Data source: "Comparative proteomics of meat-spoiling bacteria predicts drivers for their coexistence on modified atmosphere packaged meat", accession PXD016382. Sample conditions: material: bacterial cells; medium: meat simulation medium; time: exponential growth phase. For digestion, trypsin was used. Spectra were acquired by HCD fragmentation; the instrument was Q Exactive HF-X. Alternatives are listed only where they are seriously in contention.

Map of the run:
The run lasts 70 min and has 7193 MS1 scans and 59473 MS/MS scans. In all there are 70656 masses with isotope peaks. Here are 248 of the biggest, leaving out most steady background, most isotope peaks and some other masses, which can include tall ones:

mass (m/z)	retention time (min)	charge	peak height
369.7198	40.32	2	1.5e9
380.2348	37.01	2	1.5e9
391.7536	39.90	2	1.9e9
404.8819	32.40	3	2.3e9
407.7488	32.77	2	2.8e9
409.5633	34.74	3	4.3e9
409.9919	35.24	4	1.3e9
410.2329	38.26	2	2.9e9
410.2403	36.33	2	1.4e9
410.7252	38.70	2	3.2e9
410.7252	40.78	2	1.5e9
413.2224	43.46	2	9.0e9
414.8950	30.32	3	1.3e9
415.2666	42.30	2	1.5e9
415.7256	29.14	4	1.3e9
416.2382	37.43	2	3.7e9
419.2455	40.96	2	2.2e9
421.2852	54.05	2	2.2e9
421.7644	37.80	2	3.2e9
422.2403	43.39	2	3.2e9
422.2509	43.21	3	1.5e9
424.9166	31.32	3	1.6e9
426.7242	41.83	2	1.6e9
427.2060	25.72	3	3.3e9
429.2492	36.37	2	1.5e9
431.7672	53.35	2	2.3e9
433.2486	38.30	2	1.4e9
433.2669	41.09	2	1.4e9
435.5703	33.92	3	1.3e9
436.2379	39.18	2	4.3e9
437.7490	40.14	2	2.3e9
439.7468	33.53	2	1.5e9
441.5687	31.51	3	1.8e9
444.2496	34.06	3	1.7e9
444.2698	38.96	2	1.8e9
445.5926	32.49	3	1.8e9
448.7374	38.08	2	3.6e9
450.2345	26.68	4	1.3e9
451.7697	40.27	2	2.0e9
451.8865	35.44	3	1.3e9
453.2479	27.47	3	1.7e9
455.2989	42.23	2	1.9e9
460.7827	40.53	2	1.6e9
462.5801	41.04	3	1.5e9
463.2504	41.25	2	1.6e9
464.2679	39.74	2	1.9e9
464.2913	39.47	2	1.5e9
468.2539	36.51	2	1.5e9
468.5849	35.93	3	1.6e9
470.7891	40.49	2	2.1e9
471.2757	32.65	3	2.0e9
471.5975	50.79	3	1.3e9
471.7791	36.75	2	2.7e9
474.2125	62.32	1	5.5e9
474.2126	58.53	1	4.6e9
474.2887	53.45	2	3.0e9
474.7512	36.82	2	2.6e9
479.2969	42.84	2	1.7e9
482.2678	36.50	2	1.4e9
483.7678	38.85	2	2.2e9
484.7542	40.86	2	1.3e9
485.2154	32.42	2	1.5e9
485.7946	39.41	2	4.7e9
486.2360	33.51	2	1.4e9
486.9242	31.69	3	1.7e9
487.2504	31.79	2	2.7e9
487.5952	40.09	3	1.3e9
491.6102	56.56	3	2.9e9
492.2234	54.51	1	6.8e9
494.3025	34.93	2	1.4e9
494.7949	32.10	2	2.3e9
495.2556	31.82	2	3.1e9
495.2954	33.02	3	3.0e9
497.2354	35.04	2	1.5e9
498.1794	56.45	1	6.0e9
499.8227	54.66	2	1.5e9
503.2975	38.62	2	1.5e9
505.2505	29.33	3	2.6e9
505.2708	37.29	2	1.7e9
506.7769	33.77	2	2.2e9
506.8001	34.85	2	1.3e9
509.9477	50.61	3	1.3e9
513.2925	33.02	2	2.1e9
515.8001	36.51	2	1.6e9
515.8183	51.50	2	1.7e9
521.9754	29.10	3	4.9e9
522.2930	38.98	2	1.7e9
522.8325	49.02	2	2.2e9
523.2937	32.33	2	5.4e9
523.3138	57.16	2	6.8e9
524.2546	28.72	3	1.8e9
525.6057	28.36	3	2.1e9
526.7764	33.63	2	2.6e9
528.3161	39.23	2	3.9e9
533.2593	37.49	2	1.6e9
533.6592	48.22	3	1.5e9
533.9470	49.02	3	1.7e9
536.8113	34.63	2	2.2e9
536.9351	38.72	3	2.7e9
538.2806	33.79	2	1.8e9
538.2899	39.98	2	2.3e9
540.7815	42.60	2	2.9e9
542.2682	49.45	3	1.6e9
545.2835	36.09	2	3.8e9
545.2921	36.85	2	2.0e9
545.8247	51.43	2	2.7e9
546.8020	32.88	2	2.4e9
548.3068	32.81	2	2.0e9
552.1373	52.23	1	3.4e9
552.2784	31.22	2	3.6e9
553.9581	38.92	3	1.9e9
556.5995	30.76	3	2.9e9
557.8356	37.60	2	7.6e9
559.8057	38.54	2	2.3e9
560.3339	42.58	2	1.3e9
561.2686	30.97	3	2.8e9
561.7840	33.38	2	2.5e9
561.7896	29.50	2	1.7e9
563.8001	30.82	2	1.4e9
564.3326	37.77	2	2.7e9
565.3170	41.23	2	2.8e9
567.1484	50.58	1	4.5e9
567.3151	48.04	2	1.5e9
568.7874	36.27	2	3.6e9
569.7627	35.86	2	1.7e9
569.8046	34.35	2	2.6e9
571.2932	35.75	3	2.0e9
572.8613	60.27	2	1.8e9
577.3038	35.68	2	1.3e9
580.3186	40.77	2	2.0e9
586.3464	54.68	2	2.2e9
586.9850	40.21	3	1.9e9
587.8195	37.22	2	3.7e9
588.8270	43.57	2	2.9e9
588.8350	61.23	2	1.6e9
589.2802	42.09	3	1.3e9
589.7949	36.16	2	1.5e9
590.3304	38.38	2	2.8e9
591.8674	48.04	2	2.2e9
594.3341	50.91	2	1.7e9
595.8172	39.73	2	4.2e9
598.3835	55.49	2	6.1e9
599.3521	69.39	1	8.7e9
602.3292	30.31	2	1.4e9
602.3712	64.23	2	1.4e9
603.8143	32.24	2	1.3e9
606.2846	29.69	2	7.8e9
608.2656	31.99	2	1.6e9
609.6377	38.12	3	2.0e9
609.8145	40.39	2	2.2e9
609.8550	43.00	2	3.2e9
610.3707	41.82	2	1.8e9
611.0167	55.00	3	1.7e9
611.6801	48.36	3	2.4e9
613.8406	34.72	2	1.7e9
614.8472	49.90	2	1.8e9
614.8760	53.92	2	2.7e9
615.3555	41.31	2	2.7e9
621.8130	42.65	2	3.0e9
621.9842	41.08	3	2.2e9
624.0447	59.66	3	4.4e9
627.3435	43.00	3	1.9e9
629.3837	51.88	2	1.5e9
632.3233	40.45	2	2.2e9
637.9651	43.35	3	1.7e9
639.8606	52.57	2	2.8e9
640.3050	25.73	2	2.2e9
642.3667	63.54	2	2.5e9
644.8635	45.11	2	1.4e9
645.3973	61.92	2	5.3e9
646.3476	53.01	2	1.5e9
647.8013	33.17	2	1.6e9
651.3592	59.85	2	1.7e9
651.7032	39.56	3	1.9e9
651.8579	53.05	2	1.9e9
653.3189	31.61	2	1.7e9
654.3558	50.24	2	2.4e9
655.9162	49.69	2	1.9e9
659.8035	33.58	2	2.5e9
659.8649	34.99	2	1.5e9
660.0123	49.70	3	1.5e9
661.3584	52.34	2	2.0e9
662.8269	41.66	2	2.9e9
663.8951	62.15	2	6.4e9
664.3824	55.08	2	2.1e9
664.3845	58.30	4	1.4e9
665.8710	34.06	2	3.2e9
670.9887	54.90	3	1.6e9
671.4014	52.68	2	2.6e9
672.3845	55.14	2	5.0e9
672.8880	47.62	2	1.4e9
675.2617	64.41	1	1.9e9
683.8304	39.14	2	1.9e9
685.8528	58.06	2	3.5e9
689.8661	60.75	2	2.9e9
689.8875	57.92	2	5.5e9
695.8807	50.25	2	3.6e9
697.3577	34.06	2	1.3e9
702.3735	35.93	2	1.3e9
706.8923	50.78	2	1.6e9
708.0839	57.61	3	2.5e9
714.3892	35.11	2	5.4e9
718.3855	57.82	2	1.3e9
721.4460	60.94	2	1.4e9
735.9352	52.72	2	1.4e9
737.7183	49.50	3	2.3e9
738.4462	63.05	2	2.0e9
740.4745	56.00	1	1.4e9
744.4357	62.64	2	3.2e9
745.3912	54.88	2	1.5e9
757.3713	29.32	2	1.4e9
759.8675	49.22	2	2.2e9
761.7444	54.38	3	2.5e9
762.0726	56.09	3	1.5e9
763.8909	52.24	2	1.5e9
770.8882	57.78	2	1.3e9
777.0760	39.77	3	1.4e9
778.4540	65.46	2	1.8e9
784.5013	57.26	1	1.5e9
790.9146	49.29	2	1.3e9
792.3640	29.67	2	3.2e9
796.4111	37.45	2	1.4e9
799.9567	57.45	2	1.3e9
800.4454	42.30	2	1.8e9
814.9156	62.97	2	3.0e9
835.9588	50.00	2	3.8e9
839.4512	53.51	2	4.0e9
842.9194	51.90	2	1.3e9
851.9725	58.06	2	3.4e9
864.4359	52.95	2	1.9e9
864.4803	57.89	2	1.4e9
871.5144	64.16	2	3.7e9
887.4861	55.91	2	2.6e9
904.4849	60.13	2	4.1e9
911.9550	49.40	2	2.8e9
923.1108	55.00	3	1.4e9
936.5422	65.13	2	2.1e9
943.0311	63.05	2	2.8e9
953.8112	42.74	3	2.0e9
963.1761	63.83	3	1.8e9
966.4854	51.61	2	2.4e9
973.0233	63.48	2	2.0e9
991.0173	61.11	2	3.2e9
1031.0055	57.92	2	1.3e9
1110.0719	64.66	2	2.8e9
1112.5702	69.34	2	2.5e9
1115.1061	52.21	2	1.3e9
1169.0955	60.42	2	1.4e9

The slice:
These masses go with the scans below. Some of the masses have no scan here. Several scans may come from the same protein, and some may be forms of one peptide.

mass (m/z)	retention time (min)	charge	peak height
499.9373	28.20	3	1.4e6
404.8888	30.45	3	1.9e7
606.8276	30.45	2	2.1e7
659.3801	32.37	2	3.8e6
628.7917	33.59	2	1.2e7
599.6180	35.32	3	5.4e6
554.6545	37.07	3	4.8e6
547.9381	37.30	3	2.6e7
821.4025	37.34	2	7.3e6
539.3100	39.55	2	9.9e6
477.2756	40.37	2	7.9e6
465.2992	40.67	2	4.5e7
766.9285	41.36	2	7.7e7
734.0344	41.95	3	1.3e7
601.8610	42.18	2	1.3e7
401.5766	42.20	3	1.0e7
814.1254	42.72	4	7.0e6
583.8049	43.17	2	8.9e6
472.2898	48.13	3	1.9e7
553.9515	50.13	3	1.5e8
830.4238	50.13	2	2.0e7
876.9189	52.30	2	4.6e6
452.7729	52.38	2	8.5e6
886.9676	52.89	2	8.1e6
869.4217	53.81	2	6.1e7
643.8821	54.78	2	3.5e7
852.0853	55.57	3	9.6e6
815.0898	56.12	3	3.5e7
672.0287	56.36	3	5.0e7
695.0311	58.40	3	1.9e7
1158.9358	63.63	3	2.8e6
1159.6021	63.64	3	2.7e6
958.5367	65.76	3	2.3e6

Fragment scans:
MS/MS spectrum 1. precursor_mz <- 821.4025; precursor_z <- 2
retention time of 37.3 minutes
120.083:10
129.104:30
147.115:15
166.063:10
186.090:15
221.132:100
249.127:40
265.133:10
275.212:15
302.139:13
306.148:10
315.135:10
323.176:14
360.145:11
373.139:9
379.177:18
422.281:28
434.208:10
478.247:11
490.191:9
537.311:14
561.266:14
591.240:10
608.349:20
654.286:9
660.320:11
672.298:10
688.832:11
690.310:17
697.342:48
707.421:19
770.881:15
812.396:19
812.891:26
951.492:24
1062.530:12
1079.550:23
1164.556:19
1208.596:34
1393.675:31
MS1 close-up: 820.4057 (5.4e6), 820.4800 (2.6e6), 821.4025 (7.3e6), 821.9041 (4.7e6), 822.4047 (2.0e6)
Putative IDs: {"TFGQEQEDVADFKK": "very high, 99%"}
From: Multidrug ABC transporter permease/ATP-binding protein (CKN69_09325, A0A2R7ZZQ7)
Labelled peaks: 221.132 a2, 697.342 y12++, 249.127 b2, 1208.596 y10, 1393.675 y12, 129.104 y1-H2O, 422.281 y3, 812.891 precursor-NH3++, 951.492 y8, 1079.550 y9, 608.349 y5, 707.421 y6, 812.396 precursor-H2O++, 275.212 y2, 186.090 int. GQ, 770.881 y13++, 147.115 y1, 537.311 y4, 1062.530 y9-NH3, 688.832 y12-NH3++, 660.320 y11-NH3++, 434.208 b4, 315.135 int. GQE, 120.083 Imm-F, 306.148 b3, 373.139 int. QED

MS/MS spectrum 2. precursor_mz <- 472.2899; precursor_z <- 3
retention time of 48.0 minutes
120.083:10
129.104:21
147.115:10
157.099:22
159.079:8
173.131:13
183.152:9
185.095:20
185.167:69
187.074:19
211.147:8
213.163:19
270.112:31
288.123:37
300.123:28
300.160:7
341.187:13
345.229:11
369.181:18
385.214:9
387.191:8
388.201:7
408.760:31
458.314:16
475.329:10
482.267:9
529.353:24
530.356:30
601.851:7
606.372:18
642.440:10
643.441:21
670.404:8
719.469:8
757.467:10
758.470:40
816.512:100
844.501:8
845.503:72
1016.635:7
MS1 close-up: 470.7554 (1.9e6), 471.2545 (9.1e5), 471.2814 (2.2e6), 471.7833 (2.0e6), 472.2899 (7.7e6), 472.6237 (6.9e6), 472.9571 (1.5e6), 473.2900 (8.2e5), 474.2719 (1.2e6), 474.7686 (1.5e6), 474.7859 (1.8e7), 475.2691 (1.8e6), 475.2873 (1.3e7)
Putative IDs: {"VLGETVPLMSLKK": "very high, 99%"}
From: Septum site-determining protein MinD (minD, A0A2R8A131)
Labelled peaks: 816.512 y7, 185.167 a2, 288.123 int. GET, 408.760 y7++, 270.112 int. GET-H2O, 129.104 y1-H2O, 213.163 b2, 606.372 y5, 475.329 y4, 147.115 y1, 482.267 b5-H2O, 670.404 int. PLMSLK, 387.191 int. GETV, 1016.635 y9, 300.160 int. LGE, 601.851 y11++

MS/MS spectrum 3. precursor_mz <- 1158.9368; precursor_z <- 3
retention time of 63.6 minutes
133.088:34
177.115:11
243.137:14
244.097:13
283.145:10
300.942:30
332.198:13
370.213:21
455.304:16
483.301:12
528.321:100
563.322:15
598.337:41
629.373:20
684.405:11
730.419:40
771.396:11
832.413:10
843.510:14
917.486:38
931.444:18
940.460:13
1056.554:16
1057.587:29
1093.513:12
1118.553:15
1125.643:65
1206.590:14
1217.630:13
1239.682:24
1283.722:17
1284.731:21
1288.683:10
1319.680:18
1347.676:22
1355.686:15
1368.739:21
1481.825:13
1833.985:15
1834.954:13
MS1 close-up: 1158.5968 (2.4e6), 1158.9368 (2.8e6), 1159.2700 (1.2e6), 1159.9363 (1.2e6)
Putative IDs: {"GSASYDRVQELLNETSEIIENPNAITTPVQGK with an M+1 precursor": "high, 90%"}
From: Multidrug ABC transporter permease/ATP-binding protein (CKN69_09325, A0A2R7ZZQ7)
Labelled peaks: 528.321 y5, 1125.643 y11, 730.419 y7, 1239.682 y12, 1368.739 y13, 629.373 y6, 1319.680 b12, 931.444 b17-H2O++, 563.322 y11++, 843.510 y8, 243.137 int. EL, 1206.590 b11, 1481.825 y14, 244.097 int. NE, 332.198 y3, 940.460 b17++, 1093.513 b10, 283.145 int. PNA, 832.413 b15++

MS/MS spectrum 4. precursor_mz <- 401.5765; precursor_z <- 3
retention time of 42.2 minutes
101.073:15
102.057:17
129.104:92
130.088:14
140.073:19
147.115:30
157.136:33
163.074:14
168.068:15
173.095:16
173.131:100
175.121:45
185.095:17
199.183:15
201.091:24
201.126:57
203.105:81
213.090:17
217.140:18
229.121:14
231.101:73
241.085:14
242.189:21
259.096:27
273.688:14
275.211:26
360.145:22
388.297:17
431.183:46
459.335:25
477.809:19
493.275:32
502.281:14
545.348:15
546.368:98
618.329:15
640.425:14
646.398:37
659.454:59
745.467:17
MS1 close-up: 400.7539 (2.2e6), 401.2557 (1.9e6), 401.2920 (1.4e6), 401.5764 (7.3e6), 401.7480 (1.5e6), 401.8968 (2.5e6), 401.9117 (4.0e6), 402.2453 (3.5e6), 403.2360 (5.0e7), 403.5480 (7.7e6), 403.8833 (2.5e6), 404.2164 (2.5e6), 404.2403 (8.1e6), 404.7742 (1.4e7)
Putative IDs: {"TEEAILSALKK": "very high, 99%"}
From: Multidrug ABC transporter permease/ATP-binding protein (CKN69_09325, A0A2R7ZZQ7)
Labelled peaks: 173.131 int. LS-CO, 546.368 y5, 129.104 y1-H2O, 203.105 a2, 231.101 b2, 659.454 y6, 201.126 int. LS, 431.183 b4, 147.115 y1, 259.096 int. EE, 275.211 y2, 459.335 y4, 201.091 int. EA, 360.145 b3, 242.189 int. LK, 477.809 y9-H2O++, 213.090 b2-H2O, 102.057 Imm-E, 388.297 y3, 173.095 int. EA-CO, 130.088 y1-NH3, 273.688 y5++, 241.085 int. EE-H2O

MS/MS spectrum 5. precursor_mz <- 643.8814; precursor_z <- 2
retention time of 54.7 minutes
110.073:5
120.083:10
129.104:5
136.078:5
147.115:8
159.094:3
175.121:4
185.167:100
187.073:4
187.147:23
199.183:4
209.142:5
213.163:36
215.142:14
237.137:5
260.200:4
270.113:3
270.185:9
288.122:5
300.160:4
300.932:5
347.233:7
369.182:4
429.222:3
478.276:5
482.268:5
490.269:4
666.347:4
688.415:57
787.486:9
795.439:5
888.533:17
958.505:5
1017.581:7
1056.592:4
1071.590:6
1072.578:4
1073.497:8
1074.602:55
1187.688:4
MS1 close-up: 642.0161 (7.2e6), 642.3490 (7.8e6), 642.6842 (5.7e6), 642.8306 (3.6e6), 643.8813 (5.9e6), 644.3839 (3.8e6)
Against scan 2, the neutral mass is about 128.10 Da lighter. Recurring here: scan 2's b2 and y1. Moved by the same mass: scan 2's y4 to 347.233 (y3 here), y5 to 478.276 (y4 here), y7 to 688.415 (y6 here), y9 to 888.533 (y8 here).
Putative IDs: {"VLGETVPLMSLK": "very high, 99%"}
From: Septum site-determining protein MinD (minD, A0A2R8A131)
Labelled peaks: 185.167 a2, 688.415 y6, 1074.602 y10, 213.163 b2, 888.533 y8, 270.185 b3, 787.486 y7, 147.115 y1, 347.233 y3, 1017.581 y9, 478.276 y4, 129.104 y1-H2O, 288.122 int. GET, 482.268 b5-H2O, 300.160 int. LGE, 260.200 y2, 1187.688 y11, 1056.592 y10-H2O, 187.073 int. GE, 270.113 int. GET-H2O, 429.222 int. PLMS

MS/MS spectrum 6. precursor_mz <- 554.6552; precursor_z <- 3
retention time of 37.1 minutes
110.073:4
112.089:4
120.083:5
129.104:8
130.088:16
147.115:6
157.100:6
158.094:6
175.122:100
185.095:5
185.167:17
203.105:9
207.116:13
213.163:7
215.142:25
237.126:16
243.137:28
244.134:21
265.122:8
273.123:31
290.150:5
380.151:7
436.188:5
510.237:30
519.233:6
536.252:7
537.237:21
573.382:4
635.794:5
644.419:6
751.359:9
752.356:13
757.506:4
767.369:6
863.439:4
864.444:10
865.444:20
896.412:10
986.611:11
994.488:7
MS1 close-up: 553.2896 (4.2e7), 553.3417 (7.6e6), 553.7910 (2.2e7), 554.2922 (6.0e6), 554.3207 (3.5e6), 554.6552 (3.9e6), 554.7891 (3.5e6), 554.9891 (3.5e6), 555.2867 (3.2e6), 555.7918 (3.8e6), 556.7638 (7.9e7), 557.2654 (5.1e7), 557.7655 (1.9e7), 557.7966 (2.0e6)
Putative IDs: {"TTSTANVGTALALQGKK with an M+1 precursor": "high, 90%"}
From: Septum site-determining protein MinD (minD, A0A2R8A131)
Labelled peaks: 130.088 y1-NH3, 986.611 y10, 203.105 b2, 129.104 y1-H2O, 147.115 y1, 644.419 y6, 185.095 b2-H2O, 757.506 y7, 573.382 y5

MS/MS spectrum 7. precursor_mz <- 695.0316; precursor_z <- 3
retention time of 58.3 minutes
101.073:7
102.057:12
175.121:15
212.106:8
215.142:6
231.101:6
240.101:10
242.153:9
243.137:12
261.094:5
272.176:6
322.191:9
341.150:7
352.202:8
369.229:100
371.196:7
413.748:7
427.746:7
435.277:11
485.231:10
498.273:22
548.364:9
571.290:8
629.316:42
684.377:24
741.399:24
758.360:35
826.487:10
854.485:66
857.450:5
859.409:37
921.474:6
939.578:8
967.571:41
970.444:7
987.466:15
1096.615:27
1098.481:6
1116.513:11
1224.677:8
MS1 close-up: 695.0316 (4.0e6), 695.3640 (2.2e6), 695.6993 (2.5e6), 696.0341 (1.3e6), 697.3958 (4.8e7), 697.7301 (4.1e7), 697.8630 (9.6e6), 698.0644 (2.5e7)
Putative IDs: {"DADRIIGLLEQTEMEPPR": "very high, 99%"}
From: Septum site-determining protein MinD (minD, A0A2R8A131)
Labelled peaks: 369.229 y3, 854.485 b8, 629.316 y5, 967.571 b9, 859.409 y7, 758.360 y6, 1096.615 b10, 684.377 b6, 741.399 b7, 498.273 y4, 175.121 y1, 987.466 y8, 243.137 int. LE, 102.057 Imm-E, 1116.513 y9, 826.487 a8, 485.231 y8-H2O++, 352.202 y3-NH3, 1224.677 b11, 939.578 a9, 571.290 b5, 371.196 int. LEQ, 970.444 y8-NH3, 427.746 b8++, 101.073 Imm-Q, 215.142 int. LE-CO, 231.101 int. TE, 272.176 y2, 261.094 int. EM

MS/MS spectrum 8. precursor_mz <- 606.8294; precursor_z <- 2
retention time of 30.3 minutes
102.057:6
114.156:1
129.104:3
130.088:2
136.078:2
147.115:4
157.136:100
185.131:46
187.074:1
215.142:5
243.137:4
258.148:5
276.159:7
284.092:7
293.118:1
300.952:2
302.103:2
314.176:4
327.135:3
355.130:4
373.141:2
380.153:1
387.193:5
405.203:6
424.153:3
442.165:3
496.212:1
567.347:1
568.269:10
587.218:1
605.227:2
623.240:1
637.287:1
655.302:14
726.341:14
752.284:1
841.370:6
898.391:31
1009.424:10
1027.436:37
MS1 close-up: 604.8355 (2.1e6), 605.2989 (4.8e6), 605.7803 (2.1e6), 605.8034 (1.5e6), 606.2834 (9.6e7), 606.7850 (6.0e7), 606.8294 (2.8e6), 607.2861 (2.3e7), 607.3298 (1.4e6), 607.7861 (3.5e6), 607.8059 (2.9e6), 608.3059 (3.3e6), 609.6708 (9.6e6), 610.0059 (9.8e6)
Putative IDs: {"SDQTTIIAAHR": "low, 60%"}
From: Multidrug ABC transporter permease/ATP-binding protein (CKN69_09325, A0A2R7ZZQ7), if the peptide is right
Labelled peaks: 567.347 y5

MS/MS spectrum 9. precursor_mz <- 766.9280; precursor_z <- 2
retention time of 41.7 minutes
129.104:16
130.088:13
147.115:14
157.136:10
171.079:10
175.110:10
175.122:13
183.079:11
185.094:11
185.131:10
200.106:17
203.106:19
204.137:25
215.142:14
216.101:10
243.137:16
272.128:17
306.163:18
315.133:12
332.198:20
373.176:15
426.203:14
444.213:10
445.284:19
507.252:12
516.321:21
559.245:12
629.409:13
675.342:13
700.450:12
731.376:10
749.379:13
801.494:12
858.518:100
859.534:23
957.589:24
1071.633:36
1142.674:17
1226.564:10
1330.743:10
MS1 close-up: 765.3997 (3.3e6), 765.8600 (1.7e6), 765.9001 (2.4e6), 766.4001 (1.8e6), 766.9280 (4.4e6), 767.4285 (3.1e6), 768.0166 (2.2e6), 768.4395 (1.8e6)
Putative IDs: {"TTSTANVGTALALQGK": "very high, 99%"}
From: Septum site-determining protein MinD (minD, A0A2R8A131)
Labelled peaks: 858.518 y9, 1071.633 y11, 204.137 y2, 957.589 y10, 516.321 y5, 332.198 y3, 203.106 b2, 445.284 y4, 1142.674 y12, 272.128 b3-H2O, 129.104 y1-H2O, 373.176 b4-H2O, 147.115 y1, 130.088 y1-NH3, 675.342 b7, 629.409 y6, 801.494 y8, 700.450 y7, 559.245 b6-NH3, 185.094 b2-H2O, 444.213 b5-H2O, 175.110 a2, 157.136 int. AL-CO, 185.131 int. AL, 1330.743 y14

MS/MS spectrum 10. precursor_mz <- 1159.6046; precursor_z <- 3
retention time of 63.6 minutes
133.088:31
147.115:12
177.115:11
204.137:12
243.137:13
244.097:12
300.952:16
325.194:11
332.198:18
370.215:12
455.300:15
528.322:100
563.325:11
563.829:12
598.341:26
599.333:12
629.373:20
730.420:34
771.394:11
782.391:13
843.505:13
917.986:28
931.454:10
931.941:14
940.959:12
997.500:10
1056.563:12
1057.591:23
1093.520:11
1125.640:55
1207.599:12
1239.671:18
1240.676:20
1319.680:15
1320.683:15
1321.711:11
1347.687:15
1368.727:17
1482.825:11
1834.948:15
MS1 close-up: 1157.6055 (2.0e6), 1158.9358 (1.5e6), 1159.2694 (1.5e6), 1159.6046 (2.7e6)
Putative IDs: {"GSASYDRVQELLNETSEIIENPNAITTPVQGK with an M+3 precursor": "low, 60%", "GSASYDRVQELLN[Deamidated]ETSEIIENPNAITTPVQGK with an M+2 precursor": "very low, 25%"}
Deamidation and a 13C precursor both add about 1 Da.
From: Multidrug ABC transporter permease/ATP-binding protein (CKN69_09325, A0A2R7ZZQ7)
Labelled peaks for the first candidate: 528.322 y5, 1125.640 y11, 730.420 y7, 629.373 y6, 332.198 y3, 1368.727 y13, 1320.683 b12 13C, 1319.680 b12, 931.941 b17-NH3++, 243.137 int. EL, 843.505 y8, 204.137 y2, 563.829 y11++ 13C, 244.097 int. NE, 147.115 y1, 325.194 int. PVQ, 563.325 y11++

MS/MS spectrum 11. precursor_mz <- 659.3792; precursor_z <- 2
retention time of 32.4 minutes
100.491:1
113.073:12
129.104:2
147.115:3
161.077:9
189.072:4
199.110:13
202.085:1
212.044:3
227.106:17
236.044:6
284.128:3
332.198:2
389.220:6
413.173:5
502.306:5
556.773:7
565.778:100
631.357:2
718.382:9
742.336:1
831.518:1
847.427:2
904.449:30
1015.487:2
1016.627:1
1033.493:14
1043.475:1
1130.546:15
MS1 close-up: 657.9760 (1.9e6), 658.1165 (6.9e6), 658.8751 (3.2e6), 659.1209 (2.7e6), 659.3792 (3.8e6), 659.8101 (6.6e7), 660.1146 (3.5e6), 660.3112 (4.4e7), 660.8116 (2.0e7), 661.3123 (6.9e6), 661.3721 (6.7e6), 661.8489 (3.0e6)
Putative IDs: {"NSVNAGLISASKR with an M+1 precursor": "low, 50%"}
From: Acyltransferase (CKN69_07565, A0A7Z8CY44), if the peptide is right
Labelled peaks: 284.128 b3-NH3, 831.518 y8, 202.085 b2

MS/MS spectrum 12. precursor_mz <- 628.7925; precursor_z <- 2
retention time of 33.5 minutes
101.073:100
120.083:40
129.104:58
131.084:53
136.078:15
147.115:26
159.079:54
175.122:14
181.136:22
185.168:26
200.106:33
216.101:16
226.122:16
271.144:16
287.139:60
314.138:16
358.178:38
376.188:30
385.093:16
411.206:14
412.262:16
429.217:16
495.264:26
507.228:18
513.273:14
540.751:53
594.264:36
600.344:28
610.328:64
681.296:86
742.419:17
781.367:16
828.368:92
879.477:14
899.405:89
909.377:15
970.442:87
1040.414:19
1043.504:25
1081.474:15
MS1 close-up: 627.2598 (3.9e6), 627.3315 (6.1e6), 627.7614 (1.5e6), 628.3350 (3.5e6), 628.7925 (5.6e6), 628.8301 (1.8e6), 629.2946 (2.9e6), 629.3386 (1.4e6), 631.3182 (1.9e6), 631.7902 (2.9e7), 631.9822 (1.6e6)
Putative IDs: {"SAQAAFSSMNDK": "very high, 99%"}
From: Multidrug ABC transporter permease/ATP-binding protein (CKN69_09325, A0A2R7ZZQ7)
Labelled peaks: 101.073 Imm-Q, 828.368 y7, 899.405 y8, 970.442 y9, 681.296 y6, 287.139 b3, 129.104 y1-H2O, 159.079 b2, 540.751 y10-H2O++, 131.084 a2, 120.083 Imm-F, 358.178 b4, 594.264 y5, 200.106 int. AQ, 376.188 y3, 147.115 y1, 507.228 y4, 271.144 int. AQA, 429.217 b5, 1081.474 y10-NH3, 411.206 b5-H2O

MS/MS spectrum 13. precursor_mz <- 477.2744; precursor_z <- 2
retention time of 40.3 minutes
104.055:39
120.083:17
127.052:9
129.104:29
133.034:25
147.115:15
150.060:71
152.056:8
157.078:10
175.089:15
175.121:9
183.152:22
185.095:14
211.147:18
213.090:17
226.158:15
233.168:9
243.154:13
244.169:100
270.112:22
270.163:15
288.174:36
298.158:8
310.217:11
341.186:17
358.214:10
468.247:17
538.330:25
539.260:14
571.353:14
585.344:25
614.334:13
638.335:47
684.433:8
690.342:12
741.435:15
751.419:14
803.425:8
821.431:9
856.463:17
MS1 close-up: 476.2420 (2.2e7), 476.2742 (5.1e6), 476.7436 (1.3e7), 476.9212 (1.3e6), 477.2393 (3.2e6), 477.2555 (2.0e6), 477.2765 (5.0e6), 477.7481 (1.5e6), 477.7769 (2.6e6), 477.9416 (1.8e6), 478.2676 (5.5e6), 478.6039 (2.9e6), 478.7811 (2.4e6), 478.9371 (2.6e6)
Putative IDs: {"GDPIVLDPK": "very high, 99%"}
From: Septum site-determining protein MinD (minD, A0A2R8A131)
Labelled peaks: 244.169 y2, 129.104 y1-H2O, 538.330 int. PIVLD, 270.112 b3, 341.186 y3-H2O, 147.115 y1, 226.158 y2-H2O, 571.353 y5, 310.217 int. PIV, 684.433 y6

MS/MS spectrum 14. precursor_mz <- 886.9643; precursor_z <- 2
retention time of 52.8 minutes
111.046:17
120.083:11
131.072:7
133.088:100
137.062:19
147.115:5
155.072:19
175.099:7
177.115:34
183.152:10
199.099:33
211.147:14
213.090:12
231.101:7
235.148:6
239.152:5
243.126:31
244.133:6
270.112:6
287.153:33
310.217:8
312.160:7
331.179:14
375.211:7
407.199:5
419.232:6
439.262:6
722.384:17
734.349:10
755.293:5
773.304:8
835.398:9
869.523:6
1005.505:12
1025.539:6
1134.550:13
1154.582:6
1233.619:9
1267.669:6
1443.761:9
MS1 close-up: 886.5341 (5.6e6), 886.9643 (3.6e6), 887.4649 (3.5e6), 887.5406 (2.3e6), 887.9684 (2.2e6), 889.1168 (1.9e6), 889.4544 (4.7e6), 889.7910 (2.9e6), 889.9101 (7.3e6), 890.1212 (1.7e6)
Putative IDs: {"ETVPLVEGITPTEMEK": "very high, 99%"}
From: Acyltransferase (CKN69_07565, A0A7Z8CY44)
Labelled peaks: 722.384 y13++, 1134.550 y10, 1005.505 y9, 213.090 b2-H2O, 734.349 y6, 1233.619 y11, 835.398 y7, 1443.761 y13, 310.217 int. VPL, 231.101 b2, 312.160 b3-H2O, 439.262 int. PLVE, 147.115 y1, 407.199 y3

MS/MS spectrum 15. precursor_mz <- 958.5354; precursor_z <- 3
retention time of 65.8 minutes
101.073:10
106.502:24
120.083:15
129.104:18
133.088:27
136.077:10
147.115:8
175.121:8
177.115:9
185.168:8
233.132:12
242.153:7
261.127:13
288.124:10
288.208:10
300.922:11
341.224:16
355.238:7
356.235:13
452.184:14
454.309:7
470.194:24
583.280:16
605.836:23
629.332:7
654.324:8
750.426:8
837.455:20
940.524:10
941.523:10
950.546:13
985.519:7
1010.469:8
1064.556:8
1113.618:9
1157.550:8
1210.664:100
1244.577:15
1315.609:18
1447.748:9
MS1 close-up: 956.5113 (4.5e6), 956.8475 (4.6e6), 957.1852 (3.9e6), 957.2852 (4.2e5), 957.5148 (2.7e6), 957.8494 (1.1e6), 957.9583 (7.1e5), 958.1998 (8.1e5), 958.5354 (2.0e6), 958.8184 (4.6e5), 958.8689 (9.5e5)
Putative IDs: {"QKVPVGYLLTDSTFIPYLSTFQNIK with an M+1 precursor": "high, 90%"}
From: ABC transporter domain-containing protein (CKN69_01415, A0A2R7ZYK5)
Labelled peaks: 1210.664 y10, 605.836 y10++, 837.455 y7, 129.104 y1-H2O, 120.083 Imm-F, 356.235 b3, 950.546 y8, 136.077 Imm-Y, 101.073 a1, 1113.618 y9, 147.115 y1, 750.426 y6

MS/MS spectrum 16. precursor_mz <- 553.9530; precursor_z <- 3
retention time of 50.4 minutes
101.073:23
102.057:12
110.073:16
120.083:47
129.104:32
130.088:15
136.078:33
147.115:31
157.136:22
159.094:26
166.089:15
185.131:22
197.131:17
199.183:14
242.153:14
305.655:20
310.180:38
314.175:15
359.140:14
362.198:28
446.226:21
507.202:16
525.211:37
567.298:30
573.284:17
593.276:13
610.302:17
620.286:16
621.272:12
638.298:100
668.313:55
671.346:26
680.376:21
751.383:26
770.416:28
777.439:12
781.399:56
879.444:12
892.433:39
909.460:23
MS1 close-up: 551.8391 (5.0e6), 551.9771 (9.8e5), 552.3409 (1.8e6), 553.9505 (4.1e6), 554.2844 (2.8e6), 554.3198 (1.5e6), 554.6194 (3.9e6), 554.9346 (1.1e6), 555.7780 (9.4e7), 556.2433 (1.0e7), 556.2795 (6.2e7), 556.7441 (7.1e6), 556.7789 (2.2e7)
Putative IDs: {"GNHSELIQLDGWYK": "very high, 99%"}
From: Multidrug ABC transporter permease/ATP-binding protein (CKN69_09325, A0A2R7ZZQ7)
Labelled peaks: 638.298 b6, 781.399 y6, 668.313 y5, 892.433 y7-NH3, 310.180 y2, 525.211 b5, 136.078 Imm-Y, 129.104 y1-H2O, 147.115 y1, 159.094 Imm-W, 751.383 b7, 909.460 y7, 101.073 Imm-Q, 446.226 y7-H2O++, 610.302 a6, 620.286 b6-H2O, 507.202 b5-H2O, 110.073 Imm-H, 130.088 y1-NH3, 242.153 int. IQ, 359.140 int. DGW, 621.272 b6-NH3, 879.444 b8, 102.057 Imm-E

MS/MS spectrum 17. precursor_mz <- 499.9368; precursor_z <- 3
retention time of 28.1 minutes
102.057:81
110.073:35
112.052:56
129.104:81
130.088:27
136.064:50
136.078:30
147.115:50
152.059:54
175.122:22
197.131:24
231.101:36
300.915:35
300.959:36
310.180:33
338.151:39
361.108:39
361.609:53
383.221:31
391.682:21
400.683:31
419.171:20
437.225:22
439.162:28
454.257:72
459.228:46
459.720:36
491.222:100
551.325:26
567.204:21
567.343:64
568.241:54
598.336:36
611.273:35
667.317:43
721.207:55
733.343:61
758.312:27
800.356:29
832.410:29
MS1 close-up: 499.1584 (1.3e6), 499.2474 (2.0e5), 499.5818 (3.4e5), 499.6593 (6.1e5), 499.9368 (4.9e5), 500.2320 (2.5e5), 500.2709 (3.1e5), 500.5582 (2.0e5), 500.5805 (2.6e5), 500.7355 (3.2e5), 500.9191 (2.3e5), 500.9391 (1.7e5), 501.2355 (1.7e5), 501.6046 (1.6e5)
Putative IDs: {"ERSDQTTIIAAHR": "high, 90%"}
From: Multidrug ABC transporter permease/ATP-binding protein (CKN69_09325, A0A2R7ZZQ7)
Labelled peaks: 102.057 a1, 454.257 y4, 567.343 y5, 110.073 Imm-H, 400.683 b7-H2O++, 383.221 y3, 800.356 b7-H2O, 437.225 y4-NH3, 175.122 y1

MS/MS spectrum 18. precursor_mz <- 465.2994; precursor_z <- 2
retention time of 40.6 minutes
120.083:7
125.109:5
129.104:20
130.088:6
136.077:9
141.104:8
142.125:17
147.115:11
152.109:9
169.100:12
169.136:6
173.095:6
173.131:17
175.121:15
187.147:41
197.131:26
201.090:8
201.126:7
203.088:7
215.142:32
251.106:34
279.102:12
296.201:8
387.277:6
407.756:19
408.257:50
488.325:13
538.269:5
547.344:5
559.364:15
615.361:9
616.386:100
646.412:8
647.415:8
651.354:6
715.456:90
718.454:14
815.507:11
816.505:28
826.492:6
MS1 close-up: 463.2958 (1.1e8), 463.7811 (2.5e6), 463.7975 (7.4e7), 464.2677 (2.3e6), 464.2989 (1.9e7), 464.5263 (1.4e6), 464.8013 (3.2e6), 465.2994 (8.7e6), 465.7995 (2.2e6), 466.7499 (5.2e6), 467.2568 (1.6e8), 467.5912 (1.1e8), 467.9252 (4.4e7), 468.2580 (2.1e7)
Putative IDs: {"LTVGATIVR": "very high, 99%"}
From: ComE operon protein 2 (CKN69_11140, A0A2R8A0T7)
Labelled peaks: 616.386 y6, 715.456 y7, 187.147 a2, 215.142 b2, 816.505 y8, 197.131 b2-H2O, 173.131 int. TV-CO, 175.121 y1, 559.364 y5, 488.325 y4, 296.201 b3-H2O, 201.126 int. TV, 387.277 y3, 173.095 int. AT

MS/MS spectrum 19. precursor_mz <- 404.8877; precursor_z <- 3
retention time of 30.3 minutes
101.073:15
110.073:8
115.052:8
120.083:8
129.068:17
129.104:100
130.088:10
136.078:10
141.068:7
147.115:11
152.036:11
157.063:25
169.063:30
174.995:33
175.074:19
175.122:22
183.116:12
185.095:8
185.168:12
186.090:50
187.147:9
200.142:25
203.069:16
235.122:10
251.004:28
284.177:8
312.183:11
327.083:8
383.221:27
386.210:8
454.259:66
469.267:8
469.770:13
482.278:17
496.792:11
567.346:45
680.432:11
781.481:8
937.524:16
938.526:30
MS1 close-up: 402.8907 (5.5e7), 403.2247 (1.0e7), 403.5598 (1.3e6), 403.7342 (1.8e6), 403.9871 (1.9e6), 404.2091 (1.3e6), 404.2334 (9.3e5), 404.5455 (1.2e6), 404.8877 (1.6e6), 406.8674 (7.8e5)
Against scan 17, the neutral mass is about 285.15 Da lighter. The peaks in common include scan 17's y1, y3, y4 and y5.
Putative IDs: {"SDQTTIIAAHR": "very high, 99%"}
From: Multidrug ABC transporter permease/ATP-binding protein (CKN69_09325, A0A2R7ZZQ7)
Labelled peaks: 454.259 y4, 567.346 y5, 383.221 y3, 175.122 y1, 175.074 a2, 203.069 b2, 101.073 Imm-Q, 312.183 y2, 680.432 y6, 496.792 y9-H2O++, 781.481 y7, 110.073 Imm-H, 284.177 y5++

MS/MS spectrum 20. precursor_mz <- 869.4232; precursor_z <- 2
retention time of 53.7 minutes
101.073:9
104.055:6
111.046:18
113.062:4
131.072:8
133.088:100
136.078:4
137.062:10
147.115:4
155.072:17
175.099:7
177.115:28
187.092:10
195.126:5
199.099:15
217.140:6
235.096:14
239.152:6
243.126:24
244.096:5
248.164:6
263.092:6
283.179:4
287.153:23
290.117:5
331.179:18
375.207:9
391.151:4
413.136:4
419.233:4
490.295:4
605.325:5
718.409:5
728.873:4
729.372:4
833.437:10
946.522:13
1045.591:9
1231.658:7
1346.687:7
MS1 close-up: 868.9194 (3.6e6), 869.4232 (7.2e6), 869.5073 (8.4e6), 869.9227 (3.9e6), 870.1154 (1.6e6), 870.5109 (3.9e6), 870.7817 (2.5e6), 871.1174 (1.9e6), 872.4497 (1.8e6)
Putative IDs: {"MMQDGEVLDIDEITK with an M+1 precursor": "very high, 99%"}
From: Septum site-determining protein MinD (minD, A0A2R8A131)
Labelled peaks: 235.096 a2, 946.522 y8, 833.437 y7, 1045.591 y9, 101.073 Imm-Q, 1346.687 y12, 1231.658 y11, 263.092 b2, 104.055 Imm-M, 248.164 y2, 605.325 y5, 718.409 y6, 391.151 b3, 147.115 y1, 490.295 y4, 729.372 y13-H2O++ 13C, 728.873 y13-H2O++

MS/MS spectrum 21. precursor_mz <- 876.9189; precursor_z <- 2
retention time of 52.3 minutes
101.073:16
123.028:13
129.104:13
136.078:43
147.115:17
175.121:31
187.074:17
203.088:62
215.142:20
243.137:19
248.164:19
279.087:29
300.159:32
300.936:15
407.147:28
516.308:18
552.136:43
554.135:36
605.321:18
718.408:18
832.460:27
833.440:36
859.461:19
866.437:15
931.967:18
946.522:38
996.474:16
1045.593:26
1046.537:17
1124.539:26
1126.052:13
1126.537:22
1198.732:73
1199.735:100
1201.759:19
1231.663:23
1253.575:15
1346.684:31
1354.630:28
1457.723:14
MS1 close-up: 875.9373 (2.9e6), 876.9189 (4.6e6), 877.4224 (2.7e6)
Putative IDs: {"MM[Oxidation]QDGEVLDIDEITK": "low, 60%", "M[Oxidation]MQDGEVLDIDEITK": "very low, 35%"}
Too few site-determining ions to place the modification firmly.
From: Septum site-determining protein MinD (minD, A0A2R8A131)
Labelled peaks for the first candidate: 946.522 y8, 833.440 y7, 1346.684 y12, 279.087 b2, 407.147 b3, 1045.593 y9, 1231.663 y11, 248.164 y2, 718.408 y6, 605.321 y5, 147.115 y1, 101.073 Imm-Q, 1457.723 y13-NH3, 129.104 y1-H2O
Likely interfering peptide: EGIVTEGASTNMWMVK/2 at m/z 876.93, with 187.074 b2, 300.159 b3, 996.474 y8, 1124.539 y10, 1253.575 y11, 1354.630 y12

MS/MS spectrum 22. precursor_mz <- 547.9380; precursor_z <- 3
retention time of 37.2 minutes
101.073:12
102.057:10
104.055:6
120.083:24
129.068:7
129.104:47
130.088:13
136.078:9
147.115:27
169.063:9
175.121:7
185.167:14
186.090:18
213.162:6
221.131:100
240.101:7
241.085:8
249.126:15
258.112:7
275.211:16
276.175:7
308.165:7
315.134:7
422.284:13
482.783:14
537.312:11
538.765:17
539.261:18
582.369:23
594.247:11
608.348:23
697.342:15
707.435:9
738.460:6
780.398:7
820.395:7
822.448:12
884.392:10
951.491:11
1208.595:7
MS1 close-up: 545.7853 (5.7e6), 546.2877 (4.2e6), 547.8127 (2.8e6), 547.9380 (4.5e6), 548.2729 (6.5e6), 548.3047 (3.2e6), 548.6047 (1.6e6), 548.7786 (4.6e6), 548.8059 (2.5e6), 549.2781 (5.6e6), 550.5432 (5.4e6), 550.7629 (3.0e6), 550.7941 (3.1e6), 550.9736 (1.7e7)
The same neutral mass as scan 1, at another charge and at about the same time. The peaks in common include scan 1's y1, y2, y3, y4, y5, y8, y10 and y12++.
Putative IDs: {"TFGQEQEDVADFKK": "very high, 99%"}
From: Multidrug ABC transporter permease/ATP-binding protein (CKN69_09325, A0A2R7ZZQ7)
Labelled peaks: 221.131 a2, 129.104 y1-H2O, 147.115 y1, 120.083 Imm-F, 608.348 y5, 186.090 int. GQ, 275.211 y2, 697.342 y12++, 249.126 b2, 422.284 y3, 130.088 y1-NH3, 101.073 Imm-Q, 822.448 y7, 537.312 y4, 951.491 y8, 102.057 Imm-E, 315.134 int. GQE, 1208.595 y10, 276.175 int. FK, 240.101 int. QE-H2O, 258.112 int. QE

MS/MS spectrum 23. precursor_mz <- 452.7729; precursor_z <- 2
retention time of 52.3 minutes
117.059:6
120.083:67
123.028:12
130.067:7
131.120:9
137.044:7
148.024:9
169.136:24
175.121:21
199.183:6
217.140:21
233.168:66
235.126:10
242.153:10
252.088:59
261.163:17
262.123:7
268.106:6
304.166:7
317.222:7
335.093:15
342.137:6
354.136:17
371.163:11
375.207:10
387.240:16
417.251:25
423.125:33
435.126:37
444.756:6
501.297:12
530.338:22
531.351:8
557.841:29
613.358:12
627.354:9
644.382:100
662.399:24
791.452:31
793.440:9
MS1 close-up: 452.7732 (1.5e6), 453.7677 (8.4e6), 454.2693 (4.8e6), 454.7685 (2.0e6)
Putative IDs: {"LFNILER": "very high, 99%"}
From: Multidrug ABC transporter permease/ATP-binding protein (CKN69_09325, A0A2R7ZZQ7)
Labelled peaks: 644.382 y5, 120.083 Imm-F, 233.168 a2, 791.452 y6, 417.251 y3, 530.338 y4, 175.121 y1, 261.163 b2, 375.207 b3, 627.354 y5-NH3, 304.166 y2, 262.123 int. FN

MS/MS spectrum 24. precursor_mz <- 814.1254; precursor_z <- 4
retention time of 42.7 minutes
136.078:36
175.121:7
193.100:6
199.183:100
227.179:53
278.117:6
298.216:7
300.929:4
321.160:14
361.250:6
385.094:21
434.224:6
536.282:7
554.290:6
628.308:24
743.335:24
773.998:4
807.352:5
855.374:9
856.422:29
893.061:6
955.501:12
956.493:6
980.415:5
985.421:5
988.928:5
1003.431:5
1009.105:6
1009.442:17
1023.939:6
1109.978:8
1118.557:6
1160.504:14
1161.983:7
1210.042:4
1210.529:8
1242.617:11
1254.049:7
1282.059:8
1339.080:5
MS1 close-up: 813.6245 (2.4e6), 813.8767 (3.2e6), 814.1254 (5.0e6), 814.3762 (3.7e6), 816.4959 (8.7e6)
Putative IDs: {"IIAGGYNGSVTGDAHC[Carbamidomethyl]VDEGC[Carbamidomethyl]YVIDGHC[Carbamidomethyl]VR with an M+2 precursor": "high, 85%", "IIAGGYN[Deamidated]GSVTGDAHC[Carbamidomethyl]VDEGC[Carbamidomethyl]YVIDGHC[Carbamidomethyl]VR with an M+1 precursor": "very low, 5%"}
Deamidation and a 13C precursor both add about 1 Da.
From: ComE operon protein 2 (CKN69_11140, A0A2R8A0T7)
Labelled peaks for the first candidate: 199.183 a2, 227.179 b2, 136.078 Imm-Y, 856.422 y7, 628.308 y5, 743.335 y6, 1009.442 y28+++ 13C, 1160.504 y20++, 1109.978 y19++, 1282.059 y23++, 175.121 y1, 298.216 b3, 1118.557 y9, 1023.939 y17++, 278.117 int. YN, 434.224 y3, 1009.105 y28+++, 893.061 y24+++, 985.421 y27+++, 1339.080 y24++, 1210.042 y21++, 773.998 y20+++

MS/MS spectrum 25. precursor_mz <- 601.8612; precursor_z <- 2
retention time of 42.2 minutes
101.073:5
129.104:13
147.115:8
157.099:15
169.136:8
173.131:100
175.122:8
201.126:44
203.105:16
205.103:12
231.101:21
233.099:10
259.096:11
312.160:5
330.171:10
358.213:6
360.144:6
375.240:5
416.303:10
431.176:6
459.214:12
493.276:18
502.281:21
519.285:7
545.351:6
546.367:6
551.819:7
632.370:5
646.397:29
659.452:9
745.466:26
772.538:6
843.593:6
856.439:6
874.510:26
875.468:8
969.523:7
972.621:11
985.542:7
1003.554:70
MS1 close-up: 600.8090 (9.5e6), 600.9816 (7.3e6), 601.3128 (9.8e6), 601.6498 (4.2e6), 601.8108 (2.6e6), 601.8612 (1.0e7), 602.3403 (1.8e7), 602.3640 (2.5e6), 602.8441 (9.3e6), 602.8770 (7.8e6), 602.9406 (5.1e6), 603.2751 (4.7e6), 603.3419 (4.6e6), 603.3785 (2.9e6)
The same neutral mass as scan 4, in a different charge state and at about the same time. Recurring here: scan 4's b2, b3, y1, y5 and y6.
Putative IDs: {"TEEAILSALKK": "high, 90%"}
From: Multidrug ABC transporter permease/ATP-binding protein (CKN69_09325, A0A2R7ZZQ7)
Labelled peaks: 231.101 b2, 203.105 a2, 129.104 y1-H2O, 972.621 y9, 659.452 y6, 147.115 y1, 546.367 y5, 772.538 y7, 360.144 b3

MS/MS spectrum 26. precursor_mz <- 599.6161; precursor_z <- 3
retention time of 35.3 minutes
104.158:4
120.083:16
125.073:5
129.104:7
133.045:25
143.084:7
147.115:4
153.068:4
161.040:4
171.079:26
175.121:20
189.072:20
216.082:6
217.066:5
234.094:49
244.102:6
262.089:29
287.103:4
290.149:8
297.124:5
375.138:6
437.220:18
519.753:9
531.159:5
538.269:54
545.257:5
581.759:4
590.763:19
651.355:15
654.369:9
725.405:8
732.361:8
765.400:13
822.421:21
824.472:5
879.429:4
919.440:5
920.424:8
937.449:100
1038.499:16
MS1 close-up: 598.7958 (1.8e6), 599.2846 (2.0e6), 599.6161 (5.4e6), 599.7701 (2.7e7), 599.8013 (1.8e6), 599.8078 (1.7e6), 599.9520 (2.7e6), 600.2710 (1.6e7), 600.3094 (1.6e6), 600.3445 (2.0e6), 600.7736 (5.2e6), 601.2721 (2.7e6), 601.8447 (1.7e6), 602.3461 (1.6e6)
Putative IDs: {"IAEHSDYTFNDQEVK with an M+1 precursor": "low, 45%"}
From: ABC transporter domain-containing protein (CKN69_01415, A0A2R7ZYK5), if the peptide is right
Labelled peaks: 538.269 b5, 120.083 Imm-F, 732.361 y6, 147.115 y1, 879.429 y7

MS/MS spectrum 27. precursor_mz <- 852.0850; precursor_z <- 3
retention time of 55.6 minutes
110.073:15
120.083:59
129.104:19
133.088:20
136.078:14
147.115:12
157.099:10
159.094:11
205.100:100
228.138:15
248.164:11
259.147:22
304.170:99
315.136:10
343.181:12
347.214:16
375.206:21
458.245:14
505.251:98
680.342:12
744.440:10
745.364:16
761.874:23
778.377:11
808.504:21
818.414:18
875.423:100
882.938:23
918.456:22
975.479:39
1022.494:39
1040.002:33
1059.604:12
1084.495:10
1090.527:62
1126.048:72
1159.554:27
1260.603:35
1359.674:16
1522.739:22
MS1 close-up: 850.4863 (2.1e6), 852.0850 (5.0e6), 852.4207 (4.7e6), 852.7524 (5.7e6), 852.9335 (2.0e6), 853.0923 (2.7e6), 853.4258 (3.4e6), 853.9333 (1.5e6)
Putative IDs: {"FGVATENAEIYVTHFPC[Carbamidomethyl]LPC[Carbamidomethyl]TK": "very high, 99%"}
From: ComE operon protein 2 (CKN69_11140, A0A2R8A0T7)
Labelled peaks: 205.100 b2, 875.423 y7, 304.170 b3, 505.251 y4, 1126.048 y19++, 1090.527 y18++, 120.083 Imm-F, 1022.494 y8, 975.479 y16++, 1260.603 y10, 1040.002 y17++, 1159.554 y9, 761.874 y12++, 882.938 y14++, 1522.739 y12, 918.456 y15++, 375.206 b4, 129.104 y1-H2O, 818.414 y13++, 1359.674 y11, 347.214 a4, 110.073 Imm-H, 228.138 int. GVA, 136.078 Imm-Y, 458.245 b5-H2O, 680.342 y11++, 147.115 y1, 248.164 y2, 315.136 int. ENA, 157.099 int. GV

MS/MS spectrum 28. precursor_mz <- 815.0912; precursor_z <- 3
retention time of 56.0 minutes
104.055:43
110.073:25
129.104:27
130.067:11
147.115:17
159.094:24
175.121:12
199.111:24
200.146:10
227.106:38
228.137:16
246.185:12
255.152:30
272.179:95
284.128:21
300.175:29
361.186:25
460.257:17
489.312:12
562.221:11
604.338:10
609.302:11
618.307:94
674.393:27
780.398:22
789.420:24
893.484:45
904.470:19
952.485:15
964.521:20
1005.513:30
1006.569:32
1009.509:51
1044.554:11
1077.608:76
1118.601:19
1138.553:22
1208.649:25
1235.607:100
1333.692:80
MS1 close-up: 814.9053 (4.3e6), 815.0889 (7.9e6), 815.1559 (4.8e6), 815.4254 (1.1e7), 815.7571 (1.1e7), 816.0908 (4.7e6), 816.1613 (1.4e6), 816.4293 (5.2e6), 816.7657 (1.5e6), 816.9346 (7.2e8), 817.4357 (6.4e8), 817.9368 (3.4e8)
Putative IDs: {"LTAIHEDILAMPEGYDTLVGER": "very high, 99%"}
From: Multidrug ABC transporter permease/ATP-binding protein (CKN69_09325, A0A2R7ZZQ7)
Labelled peaks: 1235.607 y11, 618.307 y11++, 1077.608 b10, 1009.509 y9, 893.484 b8, 104.055 Imm-M, 227.106 int. PE, 1006.569 b9, 674.393 y6, 110.073 Imm-H, 361.186 y3, 1208.649 b11, 789.420 y7, 199.111 int. PE-CO, 780.398 b7, 1138.553 y10, 284.128 int. PEG, 460.257 y4, 952.485 y8, 175.121 y1, 562.221 int. PEGYD, 609.302 y11-H2O++

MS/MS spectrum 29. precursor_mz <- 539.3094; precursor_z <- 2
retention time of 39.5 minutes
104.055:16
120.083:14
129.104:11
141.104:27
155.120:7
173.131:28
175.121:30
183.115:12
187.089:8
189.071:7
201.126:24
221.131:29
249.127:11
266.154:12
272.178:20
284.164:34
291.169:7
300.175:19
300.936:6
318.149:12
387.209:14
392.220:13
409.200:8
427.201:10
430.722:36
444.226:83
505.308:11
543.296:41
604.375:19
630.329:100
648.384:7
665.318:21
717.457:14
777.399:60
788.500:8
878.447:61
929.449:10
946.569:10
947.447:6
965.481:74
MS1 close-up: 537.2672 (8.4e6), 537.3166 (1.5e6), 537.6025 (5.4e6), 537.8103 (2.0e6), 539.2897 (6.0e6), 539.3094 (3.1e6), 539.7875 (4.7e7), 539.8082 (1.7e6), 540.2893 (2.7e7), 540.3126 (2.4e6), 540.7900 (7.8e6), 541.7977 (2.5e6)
Putative IDs: {"MGTAIVITSGK": "high, 90%"}
From: Septum site-determining protein MinD (minD, A0A2R8A131)
Labelled peaks: 604.375 y6, 104.055 Imm-M, 717.457 y7, 392.220 y4, 505.308 y5, 129.104 y1-H2O, 946.569 y10, 788.500 y8, 189.071 b2, 291.169 y3
Likely interfering peptide: ISTFSVGPDR/2 at m/z 539.79, with 175.121 y1, 201.126 b2, 444.226 y4, 543.296 y5, 630.329 y6, 777.399 y7, 878.447 y8, 965.481 y9

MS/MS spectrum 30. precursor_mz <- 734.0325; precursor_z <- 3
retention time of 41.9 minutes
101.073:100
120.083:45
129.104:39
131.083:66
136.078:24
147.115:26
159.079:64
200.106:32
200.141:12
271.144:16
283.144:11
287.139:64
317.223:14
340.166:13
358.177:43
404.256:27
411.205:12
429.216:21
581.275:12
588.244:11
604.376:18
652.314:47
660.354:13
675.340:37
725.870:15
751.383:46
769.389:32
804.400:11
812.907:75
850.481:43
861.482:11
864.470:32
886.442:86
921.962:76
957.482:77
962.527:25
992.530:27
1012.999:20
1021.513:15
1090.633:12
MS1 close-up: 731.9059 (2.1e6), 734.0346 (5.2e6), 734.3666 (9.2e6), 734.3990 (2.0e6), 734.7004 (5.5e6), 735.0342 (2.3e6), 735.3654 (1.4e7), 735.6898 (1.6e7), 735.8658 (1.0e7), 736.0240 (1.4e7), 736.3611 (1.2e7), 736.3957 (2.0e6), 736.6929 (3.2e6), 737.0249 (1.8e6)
Against scan 12, the neutral mass is about 943.51 Da heavier. Shared peaks include scan 12's b2, b3, b4, b5 and y1.
Putative IDs: {"SAQAAFSSMNDKTQESISGIK": "very high, 99%"}
From: Multidrug ABC transporter permease/ATP-binding protein (CKN69_09325, A0A2R7ZZQ7)
Labelled peaks: 101.073 Imm-Q, 886.442 y16++, 957.482 y18++, 921.962 y17++, 812.907 y15++, 131.083 a2, 287.139 b3, 159.079 b2, 120.083 Imm-F, 358.177 b4, 129.104 y1-H2O, 200.106 int. AQ, 769.389 y14++, 404.256 y4, 147.115 y1, 962.527 y9, 429.216 b5, 1012.999 y19-NH3++, 604.376 y6, 271.144 int. AQA, 1021.513 y19++, 725.870 y13++, 317.223 y3, 340.166 b4-H2O, 660.354 y12++, 411.205 b5-H2O, 1090.633 y10, 861.482 y8, 804.400 y15-NH3++

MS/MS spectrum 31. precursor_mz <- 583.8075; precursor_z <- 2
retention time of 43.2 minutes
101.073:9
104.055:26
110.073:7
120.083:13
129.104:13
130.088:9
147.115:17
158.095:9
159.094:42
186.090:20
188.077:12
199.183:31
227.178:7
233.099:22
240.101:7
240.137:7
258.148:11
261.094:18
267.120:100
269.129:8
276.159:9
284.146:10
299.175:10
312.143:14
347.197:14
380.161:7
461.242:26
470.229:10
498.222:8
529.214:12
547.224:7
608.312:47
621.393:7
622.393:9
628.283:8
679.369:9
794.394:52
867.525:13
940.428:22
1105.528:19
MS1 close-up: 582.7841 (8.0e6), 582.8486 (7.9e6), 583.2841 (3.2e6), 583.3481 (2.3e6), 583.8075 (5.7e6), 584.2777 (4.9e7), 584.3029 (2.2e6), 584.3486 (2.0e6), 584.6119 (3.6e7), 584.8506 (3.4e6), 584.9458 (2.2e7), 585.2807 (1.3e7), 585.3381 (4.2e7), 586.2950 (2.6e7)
Putative IDs: {"LIDWNQYSK": "high, 90%"}
From: Acyltransferase (CKN69_07565, A0A7Z8CY44)
Labelled peaks: 159.094 Imm-W, 199.183 a2, 940.428 y7, 147.115 y1, 130.088 y1-NH3, 227.178 b2

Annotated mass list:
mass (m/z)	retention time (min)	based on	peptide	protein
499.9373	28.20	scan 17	ERSDQTTIIAAHR	Multidrug ABC transporter permease/ATP-binding protein (A0A2R7ZZQ7)
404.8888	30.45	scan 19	SDQTTIIAAHR	Multidrug ABC transporter permease/ATP-binding protein (A0A2R7ZZQ7)
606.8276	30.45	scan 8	SDQTTIIAAHR (uncertain)	Multidrug ABC transporter permease/ATP-binding protein (A0A2R7ZZQ7), if the peptide is right
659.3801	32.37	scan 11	NSVNAGLISASKR with an M+1 precursor (only a guess)	Acyltransferase (A0A7Z8CY44), if the peptide is right
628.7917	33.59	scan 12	SAQAAFSSMNDK	Multidrug ABC transporter permease/ATP-binding protein (A0A2R7ZZQ7)
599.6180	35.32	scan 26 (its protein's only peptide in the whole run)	IAEHSDYTFNDQEVK with an M+1 precursor (only a guess)	ABC transporter domain-containing protein (A0A2R7ZYK5), if the peptide is right (rests on one peptide)
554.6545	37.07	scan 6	TTSTANVGTALALQGKK with an M+1 precursor	minD
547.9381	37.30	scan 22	TFGQEQEDVADFKK	Multidrug ABC transporter permease/ATP-binding protein (A0A2R7ZZQ7)
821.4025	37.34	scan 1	TFGQEQEDVADFKK	Multidrug ABC transporter permease/ATP-binding protein (A0A2R7ZZQ7)
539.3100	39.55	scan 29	MGTAIVITSGK	minD
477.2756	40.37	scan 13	GDPIVLDPK	minD
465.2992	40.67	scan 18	LTVGATIVR	ComE operon protein 2 (A0A2R8A0T7)
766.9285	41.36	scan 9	TTSTANVGTALALQGK	minD
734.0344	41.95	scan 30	SAQAAFSSMNDKTQESISGIK	Multidrug ABC transporter permease/ATP-binding protein (A0A2R7ZZQ7)
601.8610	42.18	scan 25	TEEAILSALKK	Multidrug ABC transporter permease/ATP-binding protein (A0A2R7ZZQ7)
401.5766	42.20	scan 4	TEEAILSALKK	Multidrug ABC transporter permease/ATP-binding protein (A0A2R7ZZQ7)
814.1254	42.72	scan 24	IIAGGYNGSVTGDAHC[Carbamidomethyl]VDEGC[Carbamidomethyl]YVIDGHC[Carbamidomethyl]VR with an M+2 precursor	ComE operon protein 2 (A0A2R8A0T7)
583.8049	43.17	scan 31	LIDWNQYSK	Acyltransferase (A0A7Z8CY44)
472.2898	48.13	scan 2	VLGETVPLMSLKK	minD
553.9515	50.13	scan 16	GNHSELIQLDGWYK	Multidrug ABC transporter permease/ATP-binding protein (A0A2R7ZZQ7)
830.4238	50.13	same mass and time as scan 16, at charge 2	GNHSELIQLDGWYK	Multidrug ABC transporter permease/ATP-binding protein (A0A2R7ZZQ7)
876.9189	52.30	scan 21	MM[Oxidation]QDGEVLDIDEITK (site uncertain)	minD
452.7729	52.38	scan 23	LFNILER	Multidrug ABC transporter permease/ATP-binding protein (A0A2R7ZZQ7)
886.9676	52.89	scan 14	ETVPLVEGITPTEMEK	Acyltransferase (A0A7Z8CY44)
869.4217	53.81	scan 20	MMQDGEVLDIDEITK with an M+1 precursor	minD
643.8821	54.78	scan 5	VLGETVPLMSLK	minD
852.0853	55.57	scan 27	FGVATENAEIYVTHFPC[Carbamidomethyl]LPC[Carbamidomethyl]TK	ComE operon protein 2 (A0A2R8A0T7)
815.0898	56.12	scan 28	LTAIHEDILAMPEGYDTLVGER	Multidrug ABC transporter permease/ATP-binding protein (A0A2R7ZZQ7)
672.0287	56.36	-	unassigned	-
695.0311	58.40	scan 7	DADRIIGLLEQTEMEPPR	minD
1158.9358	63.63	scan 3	GSASYDRVQELLNETSEIIENPNAITTPVQGK with an M+1 precursor	Multidrug ABC transporter permease/ATP-binding protein (A0A2R7ZZQ7)
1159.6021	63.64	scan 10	GSASYDRVQELLNETSEIIENPNAITTPVQGK with an M+3 precursor (uncertain)	Multidrug ABC transporter permease/ATP-binding protein (A0A2R7ZZQ7)
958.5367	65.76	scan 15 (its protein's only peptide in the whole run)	QKVPVGYLLTDSTFIPYLSTFQNIK with an M+1 precursor	ABC transporter domain-containing protein (A0A2R7ZYK5) (rests on one peptide)

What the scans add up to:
- Scans 1, 3, 4, 10, 12, 16, 17, 19, 22, 23, 25, 28 and 30: 10 peptides of Multidrug ABC transporter permease/ATP-binding protein (CKN69_09325, A0A2R7ZZQ7). These scans cover residues 188-208, 212-225, 297-335, 449-470, 508-531 and 553-566 of its 583 residues. Scan 8 may belong here too.
- Scans 2, 5, 6, 7, 9, 13, 20, 21 and 29: 8 peptides of Septum site-determining protein MinD (minD, A0A2R8A131). These scans cover residues 1-11, 17-33, 152-169, 179-193, 216-224 and 238-250 of its 262 residues.
- Scans 14 and 31: 2 peptides of Acyltransferase (CKN69_07565, A0A7Z8CY44). These scans cover residues 445-460 and 577-585 of its 625 residues. Scan 11 may belong here too.
- Scans 18, 24 and 27: 3 peptides of ComE operon protein 2 (CKN69_11140, A0A2R8A0T7). These scans cover residues 27-35, 39-68 and 83-104 of its 165 residues.